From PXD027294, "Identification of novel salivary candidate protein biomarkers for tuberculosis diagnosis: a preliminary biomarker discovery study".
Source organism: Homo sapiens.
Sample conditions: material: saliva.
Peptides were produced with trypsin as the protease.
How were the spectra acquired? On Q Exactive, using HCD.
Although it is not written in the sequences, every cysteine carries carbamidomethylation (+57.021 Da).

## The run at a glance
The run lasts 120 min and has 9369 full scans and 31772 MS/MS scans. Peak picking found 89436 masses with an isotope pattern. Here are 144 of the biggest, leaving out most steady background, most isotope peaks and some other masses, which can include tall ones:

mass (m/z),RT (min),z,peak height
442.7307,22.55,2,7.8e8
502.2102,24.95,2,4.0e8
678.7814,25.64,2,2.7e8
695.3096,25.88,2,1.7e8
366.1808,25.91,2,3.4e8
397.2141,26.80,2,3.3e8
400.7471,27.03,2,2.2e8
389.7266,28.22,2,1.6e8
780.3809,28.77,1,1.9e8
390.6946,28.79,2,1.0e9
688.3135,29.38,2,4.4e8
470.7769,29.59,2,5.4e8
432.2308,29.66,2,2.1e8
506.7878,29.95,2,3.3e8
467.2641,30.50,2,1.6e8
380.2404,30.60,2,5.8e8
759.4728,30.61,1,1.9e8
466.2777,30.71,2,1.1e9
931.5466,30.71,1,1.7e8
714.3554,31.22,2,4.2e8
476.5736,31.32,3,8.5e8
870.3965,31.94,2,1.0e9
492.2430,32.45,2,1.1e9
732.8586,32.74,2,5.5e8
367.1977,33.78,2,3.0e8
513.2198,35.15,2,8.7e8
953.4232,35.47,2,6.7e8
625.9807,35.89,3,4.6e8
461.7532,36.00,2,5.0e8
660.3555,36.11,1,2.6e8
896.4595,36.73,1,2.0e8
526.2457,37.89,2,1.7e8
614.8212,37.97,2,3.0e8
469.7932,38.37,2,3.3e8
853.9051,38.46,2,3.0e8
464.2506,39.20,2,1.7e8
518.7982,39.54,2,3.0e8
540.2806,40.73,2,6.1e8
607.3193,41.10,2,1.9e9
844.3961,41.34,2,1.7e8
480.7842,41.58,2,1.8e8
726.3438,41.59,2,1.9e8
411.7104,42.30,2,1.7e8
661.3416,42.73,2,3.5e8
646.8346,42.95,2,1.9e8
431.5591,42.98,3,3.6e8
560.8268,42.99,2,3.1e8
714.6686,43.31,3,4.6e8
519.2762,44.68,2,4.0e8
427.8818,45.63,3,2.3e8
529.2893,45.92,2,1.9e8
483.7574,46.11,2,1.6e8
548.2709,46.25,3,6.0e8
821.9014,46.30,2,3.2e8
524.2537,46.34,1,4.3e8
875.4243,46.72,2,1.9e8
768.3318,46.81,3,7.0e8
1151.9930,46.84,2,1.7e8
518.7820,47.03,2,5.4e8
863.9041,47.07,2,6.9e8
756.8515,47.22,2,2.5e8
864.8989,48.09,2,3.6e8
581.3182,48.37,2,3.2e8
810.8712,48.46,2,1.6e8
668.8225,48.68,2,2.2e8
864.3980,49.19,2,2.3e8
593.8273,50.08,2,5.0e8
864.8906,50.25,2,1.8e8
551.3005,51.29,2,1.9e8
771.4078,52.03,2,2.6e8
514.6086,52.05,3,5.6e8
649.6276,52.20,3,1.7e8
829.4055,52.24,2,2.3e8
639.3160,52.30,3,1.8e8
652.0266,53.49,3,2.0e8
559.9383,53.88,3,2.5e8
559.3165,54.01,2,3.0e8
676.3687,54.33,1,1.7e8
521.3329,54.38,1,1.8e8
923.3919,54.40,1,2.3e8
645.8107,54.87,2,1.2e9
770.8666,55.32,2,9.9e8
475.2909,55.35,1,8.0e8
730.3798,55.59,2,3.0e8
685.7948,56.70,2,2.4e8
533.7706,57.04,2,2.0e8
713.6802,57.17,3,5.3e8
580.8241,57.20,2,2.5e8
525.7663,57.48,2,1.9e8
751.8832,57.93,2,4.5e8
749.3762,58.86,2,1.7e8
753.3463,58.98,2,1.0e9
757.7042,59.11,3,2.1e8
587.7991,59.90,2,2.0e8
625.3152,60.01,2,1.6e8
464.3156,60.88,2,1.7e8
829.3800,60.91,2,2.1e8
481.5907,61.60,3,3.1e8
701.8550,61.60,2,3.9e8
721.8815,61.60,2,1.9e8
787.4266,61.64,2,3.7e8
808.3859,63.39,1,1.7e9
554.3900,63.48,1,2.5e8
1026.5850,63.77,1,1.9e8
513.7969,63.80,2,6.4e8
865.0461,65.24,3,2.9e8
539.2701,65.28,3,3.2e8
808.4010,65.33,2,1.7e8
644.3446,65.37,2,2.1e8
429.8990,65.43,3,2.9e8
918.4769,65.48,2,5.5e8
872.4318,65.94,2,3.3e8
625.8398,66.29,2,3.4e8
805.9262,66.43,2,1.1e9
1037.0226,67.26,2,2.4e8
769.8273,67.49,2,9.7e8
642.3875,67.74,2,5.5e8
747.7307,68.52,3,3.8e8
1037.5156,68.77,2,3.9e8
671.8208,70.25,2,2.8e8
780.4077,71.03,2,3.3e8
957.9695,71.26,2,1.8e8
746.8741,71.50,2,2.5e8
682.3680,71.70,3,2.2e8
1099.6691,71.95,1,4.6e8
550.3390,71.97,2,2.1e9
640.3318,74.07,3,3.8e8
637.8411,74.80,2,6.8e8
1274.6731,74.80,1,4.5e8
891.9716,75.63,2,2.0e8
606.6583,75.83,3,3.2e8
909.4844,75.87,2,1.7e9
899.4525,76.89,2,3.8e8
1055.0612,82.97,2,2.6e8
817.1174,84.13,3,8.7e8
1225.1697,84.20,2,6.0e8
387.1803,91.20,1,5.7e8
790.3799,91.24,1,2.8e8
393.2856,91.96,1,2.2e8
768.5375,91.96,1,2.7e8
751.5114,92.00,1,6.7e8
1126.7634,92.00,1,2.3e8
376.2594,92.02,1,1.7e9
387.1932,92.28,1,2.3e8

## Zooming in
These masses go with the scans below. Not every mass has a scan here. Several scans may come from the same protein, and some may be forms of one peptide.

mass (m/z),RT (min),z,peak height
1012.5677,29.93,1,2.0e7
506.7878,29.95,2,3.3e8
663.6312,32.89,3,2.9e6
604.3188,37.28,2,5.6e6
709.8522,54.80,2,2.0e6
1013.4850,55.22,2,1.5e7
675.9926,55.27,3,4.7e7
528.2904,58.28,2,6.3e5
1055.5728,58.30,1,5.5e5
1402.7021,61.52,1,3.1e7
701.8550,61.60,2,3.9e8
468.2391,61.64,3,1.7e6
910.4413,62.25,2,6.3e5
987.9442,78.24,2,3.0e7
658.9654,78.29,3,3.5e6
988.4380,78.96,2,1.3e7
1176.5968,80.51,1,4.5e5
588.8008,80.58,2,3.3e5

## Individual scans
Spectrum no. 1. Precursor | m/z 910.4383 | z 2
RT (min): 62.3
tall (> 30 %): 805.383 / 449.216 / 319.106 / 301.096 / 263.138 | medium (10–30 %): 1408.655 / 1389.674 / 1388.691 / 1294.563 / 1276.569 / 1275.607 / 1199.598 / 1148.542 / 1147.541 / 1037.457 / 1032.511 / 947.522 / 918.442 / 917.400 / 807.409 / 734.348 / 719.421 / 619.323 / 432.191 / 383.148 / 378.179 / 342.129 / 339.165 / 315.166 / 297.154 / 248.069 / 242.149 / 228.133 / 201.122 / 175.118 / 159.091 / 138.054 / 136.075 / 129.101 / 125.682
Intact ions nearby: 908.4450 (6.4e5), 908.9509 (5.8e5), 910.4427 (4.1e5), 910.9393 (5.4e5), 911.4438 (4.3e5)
Sequence: CSALLQDNIADAVACAK - secure, 99%
From: Lysozyme C (LYZ, P61626)
Fragment matches: y1-H2O at 129.101, y2-NH3 at 201.122, internal NI at 228.133, internal LQ at 242.149, b2 at 248.069, b3-H2O at 301.096, b3 at 319.106, y3 at 378.179, b4 at 432.191, y4 at 449.216, y6 at 619.323, y7 at 734.348, y8 at 805.383, y10 at 1032.511, y11 at 1147.541, y11 isotope at 1148.542, y12 at 1275.607, y13 at 1388.691

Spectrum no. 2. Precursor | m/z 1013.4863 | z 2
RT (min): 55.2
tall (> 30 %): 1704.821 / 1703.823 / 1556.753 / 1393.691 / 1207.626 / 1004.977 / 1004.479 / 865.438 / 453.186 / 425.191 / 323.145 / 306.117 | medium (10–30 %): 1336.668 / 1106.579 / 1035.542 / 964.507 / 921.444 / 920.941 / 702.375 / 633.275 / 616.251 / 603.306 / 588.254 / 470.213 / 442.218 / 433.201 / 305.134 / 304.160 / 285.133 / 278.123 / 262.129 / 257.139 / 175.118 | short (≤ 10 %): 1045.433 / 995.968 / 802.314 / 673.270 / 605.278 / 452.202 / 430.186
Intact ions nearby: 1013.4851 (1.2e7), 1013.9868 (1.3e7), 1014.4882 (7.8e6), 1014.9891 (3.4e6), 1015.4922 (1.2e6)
Sequence: QGHFYGETAAVYVAVEER - secure, 99%
From: Polymeric immunoglobulin receptor (PIGR, P01833)
Fragment matches: y1 at 175.118, internal HF-CO at 257.139, internal HF at 285.133, y2 at 304.160, b3-H2O at 305.134, b3-NH3 at 306.117, b3 at 323.145, y3 at 433.201, a4 at 442.218, b4-H2O at 452.202, b4-NH3 at 453.186, b4 at 470.213, y5 at 603.306, a5 at 605.278, b5-NH3 at 616.251, b5 at 633.275, b6-NH3 at 673.270, y6 at 702.375, b7-NH3 at 802.314, y7 at 865.438, y16++ at 920.941, y16++ isotope at 921.444, y8 at 964.507, prec-H2O++ at 1004.479, prec-NH3++ at 1004.977, y9 at 1035.542, b10-NH3 at 1045.433, y10 at 1106.579, y11 at 1207.626, y12 at 1336.668, y13 at 1393.691, y14 at 1556.753, y15 at 1703.823, y15 isotope at 1704.821

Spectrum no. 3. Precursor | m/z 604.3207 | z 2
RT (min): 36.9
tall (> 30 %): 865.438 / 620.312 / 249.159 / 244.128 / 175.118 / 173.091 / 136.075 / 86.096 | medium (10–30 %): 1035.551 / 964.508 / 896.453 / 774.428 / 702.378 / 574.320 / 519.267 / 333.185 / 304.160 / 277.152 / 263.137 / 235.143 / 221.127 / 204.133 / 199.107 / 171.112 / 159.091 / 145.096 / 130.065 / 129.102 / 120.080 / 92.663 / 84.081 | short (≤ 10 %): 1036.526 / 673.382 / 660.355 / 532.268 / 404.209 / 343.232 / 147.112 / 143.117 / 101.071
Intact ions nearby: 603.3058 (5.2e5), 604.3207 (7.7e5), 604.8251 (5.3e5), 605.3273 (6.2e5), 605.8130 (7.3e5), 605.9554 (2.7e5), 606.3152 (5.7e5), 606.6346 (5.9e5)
Against scan 2, the neutral mass is about 818.33 Da lighter. The peaks in common include that scan's y1, y2, y6, y7, y8 and y9.
Sequence: TAAVYVAVEER - secure, 99%
From: Polymeric immunoglobulin receptor (PIGR, P01833)
Fragment matches: immonium Y at 136.075, internal AV-CO at 143.117, a2 at 145.096, internal AV at 171.112, b2 at 173.091, y1 at 175.118, internal VY-CO at 235.143, b3 at 244.128, internal VY at 263.137, y2 at 304.160, y4 at 532.268, y6 at 702.378, y7 at 865.438, y8 at 964.508, y9 at 1035.551

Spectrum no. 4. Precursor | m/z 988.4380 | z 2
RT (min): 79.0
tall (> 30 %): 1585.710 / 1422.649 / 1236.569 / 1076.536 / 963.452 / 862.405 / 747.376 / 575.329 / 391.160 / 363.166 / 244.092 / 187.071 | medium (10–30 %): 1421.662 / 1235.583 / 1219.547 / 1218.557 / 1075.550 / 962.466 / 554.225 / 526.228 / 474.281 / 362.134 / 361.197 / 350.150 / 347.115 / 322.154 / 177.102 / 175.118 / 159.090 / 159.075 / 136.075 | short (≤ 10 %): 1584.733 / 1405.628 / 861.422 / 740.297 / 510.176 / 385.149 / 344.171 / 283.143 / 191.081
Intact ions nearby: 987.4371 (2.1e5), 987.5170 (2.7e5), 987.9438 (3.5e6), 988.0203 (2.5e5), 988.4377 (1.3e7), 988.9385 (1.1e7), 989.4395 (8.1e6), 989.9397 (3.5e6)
Sequence: DAGFYWCLTN[Deamidated]GDTLWR - secure, 99%
From: Polymeric immunoglobulin receptor (PIGR, P01833)
Fragment matches: immonium Y at 136.075, a2 at 159.075, immonium W at 159.090, y1 at 175.118, b2 at 187.071, b3 at 244.092, internal YW-CO at 322.154, y2-NH3 at 344.171, internal WC at 347.115, internal YW at 350.150, y2 at 361.197, a4 at 363.166, b4 at 391.160, y3 at 474.281, internal YWC at 510.176, a5 at 526.228, b5 at 554.225, y4 at 575.329, b6 at 740.297, y6 at 747.376, y7 at 862.405, y8 at 963.452, y9 at 1076.536, y10-H2O at 1218.557, y10-NH3 at 1219.547, y10 at 1236.569, y11-NH3 at 1405.628, y11 at 1422.649, y12 at 1585.710

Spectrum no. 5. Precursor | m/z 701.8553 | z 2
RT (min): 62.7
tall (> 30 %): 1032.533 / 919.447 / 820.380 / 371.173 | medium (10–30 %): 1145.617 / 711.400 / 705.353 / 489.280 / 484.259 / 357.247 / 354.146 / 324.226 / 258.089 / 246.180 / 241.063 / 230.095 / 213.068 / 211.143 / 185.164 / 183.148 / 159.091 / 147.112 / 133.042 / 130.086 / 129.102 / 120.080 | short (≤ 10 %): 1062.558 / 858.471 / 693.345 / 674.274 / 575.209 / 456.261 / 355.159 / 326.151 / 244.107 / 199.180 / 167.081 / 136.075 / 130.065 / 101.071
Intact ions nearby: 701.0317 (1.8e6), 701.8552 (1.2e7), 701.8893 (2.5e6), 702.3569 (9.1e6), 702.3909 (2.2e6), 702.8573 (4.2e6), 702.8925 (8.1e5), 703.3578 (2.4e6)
Sequence: CPLLVDSEGWVK - secure, 99%
From: Polymeric immunoglobulin receptor (PIGR, P01833)
Fragment matches: y1-H2O at 129.102, y1-NH3 at 130.086, a1 at 133.042, y1 at 147.112, immonium W at 159.091, internal PL-CO at 183.148, internal PL at 211.143, a2 at 230.095, internal GW at 244.107, y2 at 246.180, b2 at 258.089, internal PLL at 324.226, b3 at 371.173, a4 at 456.261, b4 at 484.259, y4 at 489.280, prec-NH3++ at 693.345, y6 at 705.353, y7 at 820.380, y8 at 919.447, y9 at 1032.533, y10 at 1145.617

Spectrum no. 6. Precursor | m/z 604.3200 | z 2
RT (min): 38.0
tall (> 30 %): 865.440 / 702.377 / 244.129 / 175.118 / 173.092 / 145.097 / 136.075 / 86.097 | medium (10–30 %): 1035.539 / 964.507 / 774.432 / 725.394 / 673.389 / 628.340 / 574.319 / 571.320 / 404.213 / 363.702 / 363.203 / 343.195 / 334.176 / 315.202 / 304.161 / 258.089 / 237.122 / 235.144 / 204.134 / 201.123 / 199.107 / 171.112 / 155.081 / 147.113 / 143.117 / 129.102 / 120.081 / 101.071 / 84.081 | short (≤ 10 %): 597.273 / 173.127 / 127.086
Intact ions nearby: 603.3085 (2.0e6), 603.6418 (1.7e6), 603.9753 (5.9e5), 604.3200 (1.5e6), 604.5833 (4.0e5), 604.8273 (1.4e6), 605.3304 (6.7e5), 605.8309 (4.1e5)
The same precursor as scan 3. Shared peaks include that scan's b2, b3, y1, y2, y6, y7, y8 and y9.
Sequence: TAAVYVAVEER - secure, 99%
From: Polymeric immunoglobulin receptor (PIGR, P01833)
Fragment matches: immonium Y at 136.075, internal AV-CO at 143.117, a2 at 145.097, b2-H2O at 155.081, internal AV at 171.112, b2 at 173.092, y1 at 175.118, b3 at 244.129, y2 at 304.161, a4 at 315.202, internal AVY at 334.176, b4 at 343.195, y6 at 702.377, y7 at 865.440, y8 at 964.507, y9 at 1035.539

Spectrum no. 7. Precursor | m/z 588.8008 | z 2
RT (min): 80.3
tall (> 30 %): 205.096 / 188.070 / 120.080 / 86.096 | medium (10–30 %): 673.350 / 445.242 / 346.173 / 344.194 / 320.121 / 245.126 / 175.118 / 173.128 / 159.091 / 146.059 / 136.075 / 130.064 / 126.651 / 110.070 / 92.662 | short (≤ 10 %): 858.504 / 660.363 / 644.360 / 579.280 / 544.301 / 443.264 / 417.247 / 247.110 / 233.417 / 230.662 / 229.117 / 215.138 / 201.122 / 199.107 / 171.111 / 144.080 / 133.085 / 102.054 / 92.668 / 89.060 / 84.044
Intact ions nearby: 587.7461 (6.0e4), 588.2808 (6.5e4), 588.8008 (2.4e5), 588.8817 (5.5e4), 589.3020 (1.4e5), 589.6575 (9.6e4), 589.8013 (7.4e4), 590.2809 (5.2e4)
Sequence: TPFVVEIADW - secure, 99%
From: Peptidyl-prolyl cis-trans isomerase C (PPIC, P45877)
Fragment matches: immonium E-H2O at 84.044, immonium L/I at 86.096, immonium E at 102.054, immonium F at 120.080, immonium W at 159.091, a2 at 171.111, b2 at 199.107, y1 at 205.096, y2 at 320.121, internal PFV at 344.194, b3 at 346.173, a4 at 417.247, internal PFVV at 443.264, b4 at 445.242, b6 at 673.350

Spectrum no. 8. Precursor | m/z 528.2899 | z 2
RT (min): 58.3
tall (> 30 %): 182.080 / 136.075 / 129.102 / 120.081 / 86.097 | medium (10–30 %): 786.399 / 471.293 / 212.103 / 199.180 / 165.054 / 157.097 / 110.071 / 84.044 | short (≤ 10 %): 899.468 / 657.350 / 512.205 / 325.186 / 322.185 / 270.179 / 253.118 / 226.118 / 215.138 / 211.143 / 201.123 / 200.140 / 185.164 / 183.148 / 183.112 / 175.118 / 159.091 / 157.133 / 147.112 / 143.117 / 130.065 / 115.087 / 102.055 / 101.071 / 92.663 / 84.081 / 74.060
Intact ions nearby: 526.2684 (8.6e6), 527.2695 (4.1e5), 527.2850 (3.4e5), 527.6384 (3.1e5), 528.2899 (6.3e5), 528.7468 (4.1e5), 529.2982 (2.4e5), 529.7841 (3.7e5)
Sequence: [Carbamyl]-IIEGEPNLK - probable, 90%
From: Polymeric immunoglobulin receptor (PIGR, P01833)
Fragment matches: immonium E-H2O at 84.044, immonium K-NH3 at 84.081, immonium L/I at 86.097, immonium E at 102.055, a1 at 129.102, y1 at 147.112, b1 at 157.097, internal PN at 212.103, b2 at 270.179, internal PNL at 325.186, y4 at 471.293, y6 at 657.350, y7 at 786.399, y8 at 899.468

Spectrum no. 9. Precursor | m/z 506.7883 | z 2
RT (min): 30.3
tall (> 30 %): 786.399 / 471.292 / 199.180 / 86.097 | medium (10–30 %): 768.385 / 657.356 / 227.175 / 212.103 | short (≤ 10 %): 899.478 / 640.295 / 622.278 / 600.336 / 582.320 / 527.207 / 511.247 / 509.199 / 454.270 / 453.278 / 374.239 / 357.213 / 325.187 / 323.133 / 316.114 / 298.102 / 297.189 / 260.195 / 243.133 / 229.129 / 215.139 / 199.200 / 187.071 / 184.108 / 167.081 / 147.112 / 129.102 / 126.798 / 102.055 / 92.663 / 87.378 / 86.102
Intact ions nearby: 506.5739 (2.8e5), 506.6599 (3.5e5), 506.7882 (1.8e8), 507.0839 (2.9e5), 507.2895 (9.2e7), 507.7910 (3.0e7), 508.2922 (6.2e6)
Relative to scan 8, the neutral mass is about 43.00 Da lighter. The peaks in common include scan 8's y1, y4, y6, y7 and y8. Moved by the same mass: scan 8's b2 to 227.175.
Sequence: IIEGEPNLK - secure, 99%
From: Polymeric immunoglobulin receptor (PIGR, P01833)
Fragment matches: immonium L/I at 86.097, immonium E at 102.055, y1-H2O at 129.102, y1 at 147.112, internal PN-CO at 184.108, internal EG at 187.071, a2 at 199.180, internal PN at 212.103, internal IE-CO at 215.139, b2 at 227.175, internal IE at 243.133, y2 at 260.195, internal EGE-H2O at 298.102, internal EGE at 316.114, internal PNL at 325.187, y3-NH3 at 357.213, y3 at 374.239, y4-H2O at 453.278, y4-NH3 at 454.270, y4 at 471.292, y5-H2O at 582.320, y5 at 600.336, y6 at 657.356, y7-H2O at 768.385, y7 at 786.399, y8 at 899.478

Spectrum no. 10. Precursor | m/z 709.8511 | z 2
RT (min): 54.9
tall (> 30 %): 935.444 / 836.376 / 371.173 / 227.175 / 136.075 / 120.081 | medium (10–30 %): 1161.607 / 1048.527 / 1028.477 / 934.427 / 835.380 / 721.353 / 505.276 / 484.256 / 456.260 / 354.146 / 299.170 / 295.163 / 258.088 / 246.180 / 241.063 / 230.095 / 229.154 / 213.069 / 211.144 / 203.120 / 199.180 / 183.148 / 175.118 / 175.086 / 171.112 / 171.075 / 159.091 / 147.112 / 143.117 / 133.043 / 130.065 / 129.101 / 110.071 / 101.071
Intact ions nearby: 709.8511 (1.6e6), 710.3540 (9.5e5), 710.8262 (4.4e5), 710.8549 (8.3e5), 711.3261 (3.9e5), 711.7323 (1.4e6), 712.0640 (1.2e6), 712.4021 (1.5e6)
Against scan 5, the neutral mass is about 15.99 Da heavier. Shared peaks include scan 5's b2, b3, b4, y1 and y2. Shifted by that mass: scan 5's y4 to 505.276, y6 to 721.353, y7 to 836.376, y8 to 935.444, y9 to 1048.527.
Sequence: CPLLVDSEGW[Oxidation]VK - favoured, 75%; or anything else - outside chance, 25%
From: Polymeric immunoglobulin receptor (PIGR, P01833), if the peptide is right
Fragment matches: y1-H2O at 129.101, a1 at 133.043, y1 at 147.112, immonium W at 159.091, internal PL-CO at 183.148, internal LL-CO at 199.180, internal PL at 211.144, internal LL at 227.175, y2-NH3 at 229.154, a2 at 230.095, y2 at 246.180, b2 at 258.088, b3 at 371.173, a4 at 456.260, b4 at 484.256, y4 at 505.276, y6 at 721.353, y7 at 836.376, y8 at 935.444, y9 at 1048.527, y10 at 1161.607

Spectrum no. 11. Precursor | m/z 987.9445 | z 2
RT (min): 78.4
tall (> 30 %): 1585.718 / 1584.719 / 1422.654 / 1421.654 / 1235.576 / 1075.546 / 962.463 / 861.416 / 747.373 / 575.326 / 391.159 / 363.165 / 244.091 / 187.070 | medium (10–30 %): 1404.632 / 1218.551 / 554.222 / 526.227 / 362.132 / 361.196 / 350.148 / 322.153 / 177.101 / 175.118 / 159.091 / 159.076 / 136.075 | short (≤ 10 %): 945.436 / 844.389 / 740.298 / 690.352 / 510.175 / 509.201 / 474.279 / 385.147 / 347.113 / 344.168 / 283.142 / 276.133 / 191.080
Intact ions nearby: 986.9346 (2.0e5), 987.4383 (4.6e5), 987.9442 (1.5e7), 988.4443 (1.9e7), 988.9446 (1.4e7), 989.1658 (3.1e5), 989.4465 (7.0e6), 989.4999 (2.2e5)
Against scan 4, the neutral mass is about 0.99 Da lighter. Recurring here: that scan's b4, b5, b6, y1, y2, y3, y4 and y6. Shifted by that mass: that scan's y7 to 861.416, y8 to 962.463, y9 to 1075.546, y10 to 1235.576, y11 to 1421.654.
Sequence: DAGFYWCLTNGDTLWR - secure, 99%
From: Polymeric immunoglobulin receptor (PIGR, P01833)
Fragment matches: immonium Y at 136.075, a2 at 159.076, immonium W at 159.091, y1 at 175.118, b2 at 187.070, b3 at 244.091, internal AGF at 276.133, internal YW-CO at 322.153, y2-NH3 at 344.168, internal WC at 347.113, internal YW at 350.148, y2 at 361.196, a4 at 363.165, b4 at 391.159, y3 at 474.279, internal YWC at 510.175, a5 at 526.227, b5 at 554.222, y4 at 575.326, y5 at 690.352, b6 at 740.298, y6 at 747.373, y7-NH3 at 844.389, y7 at 861.416, y8-NH3 at 945.436, y8 at 962.463, y9 at 1075.546, y10-NH3 at 1218.551, y10 at 1235.576, y11-NH3 at 1404.632, y11 at 1421.654, y11 isotope at 1422.654, y12 at 1584.719, y12 isotope at 1585.718

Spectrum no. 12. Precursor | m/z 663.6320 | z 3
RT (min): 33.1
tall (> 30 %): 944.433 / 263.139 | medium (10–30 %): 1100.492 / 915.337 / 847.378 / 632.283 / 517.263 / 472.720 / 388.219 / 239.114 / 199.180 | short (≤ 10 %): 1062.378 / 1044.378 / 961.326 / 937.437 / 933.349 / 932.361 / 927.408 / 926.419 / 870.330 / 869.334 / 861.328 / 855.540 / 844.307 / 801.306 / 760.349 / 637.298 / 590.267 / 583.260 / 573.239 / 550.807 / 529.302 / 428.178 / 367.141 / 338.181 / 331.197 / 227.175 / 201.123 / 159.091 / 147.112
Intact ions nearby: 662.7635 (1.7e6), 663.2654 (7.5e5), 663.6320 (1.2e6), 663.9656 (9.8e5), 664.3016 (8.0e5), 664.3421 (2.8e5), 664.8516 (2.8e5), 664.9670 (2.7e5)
Sequence: WNNTGCQALPSQDEGPSK - secure, 99%
From: Polymeric immunoglobulin receptor (PIGR, P01833)
Fragment matches: y1 at 147.112, immonium W at 159.091, y3 at 331.197, y4 at 388.219, internal PSQD at 428.178, y9++ at 472.720, y5 at 517.263, b5 at 573.239, y6 at 632.283, y7 at 760.349, b7-NH3 at 844.307, y8 at 847.378, b7 at 861.328, b8-NH3 at 915.337, y9-H2O at 926.419, y9-NH3 at 927.408, b8 at 932.361, y9 at 944.433

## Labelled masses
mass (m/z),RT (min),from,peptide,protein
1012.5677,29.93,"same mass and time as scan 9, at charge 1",IIEGEPNLK,PIGR
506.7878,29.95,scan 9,IIEGEPNLK,PIGR
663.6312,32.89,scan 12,WNNTGCQALPSQDEGPSK,PIGR
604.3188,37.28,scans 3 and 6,TAAVYVAVEER,PIGR
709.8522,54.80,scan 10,CPLLVDSEGW[Oxidation]VK (uncertain),"PIGR, if the peptide is right"
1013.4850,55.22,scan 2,QGHFYGETAAVYVAVEER,PIGR
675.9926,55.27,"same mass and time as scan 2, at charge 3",QGHFYGETAAVYVAVEER,PIGR
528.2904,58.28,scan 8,[Carbamyl]-IIEGEPNLK,PIGR
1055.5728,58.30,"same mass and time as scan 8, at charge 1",[Carbamyl]-IIEGEPNLK,PIGR
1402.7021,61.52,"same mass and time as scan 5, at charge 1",CPLLVDSEGWVK,PIGR
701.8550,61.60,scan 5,CPLLVDSEGWVK,PIGR
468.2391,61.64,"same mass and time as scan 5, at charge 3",CPLLVDSEGWVK,PIGR
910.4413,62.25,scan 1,CSALLQDNIADAVACAK,LYZ
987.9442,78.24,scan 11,DAGFYWCLTNGDTLWR,PIGR
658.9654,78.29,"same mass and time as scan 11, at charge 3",DAGFYWCLTNGDTLWR,PIGR
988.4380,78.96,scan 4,DAGFYWCLTN[Deamidated]GDTLWR,PIGR
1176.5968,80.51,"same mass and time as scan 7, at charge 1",TPFVVEIADW,PPIC
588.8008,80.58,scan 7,TPFVVEIADW,PPIC

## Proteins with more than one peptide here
- Scans 2, 3, 4, 5, 6, 8, 9, 11 and 12: 6 peptides of Polymeric immunoglobulin receptor (PIGR, P01833). These scans cover residues 395-406, 435-450, 457-465, 498-515 and 548-565 of its 764 residues. Scan 10 may belong here too.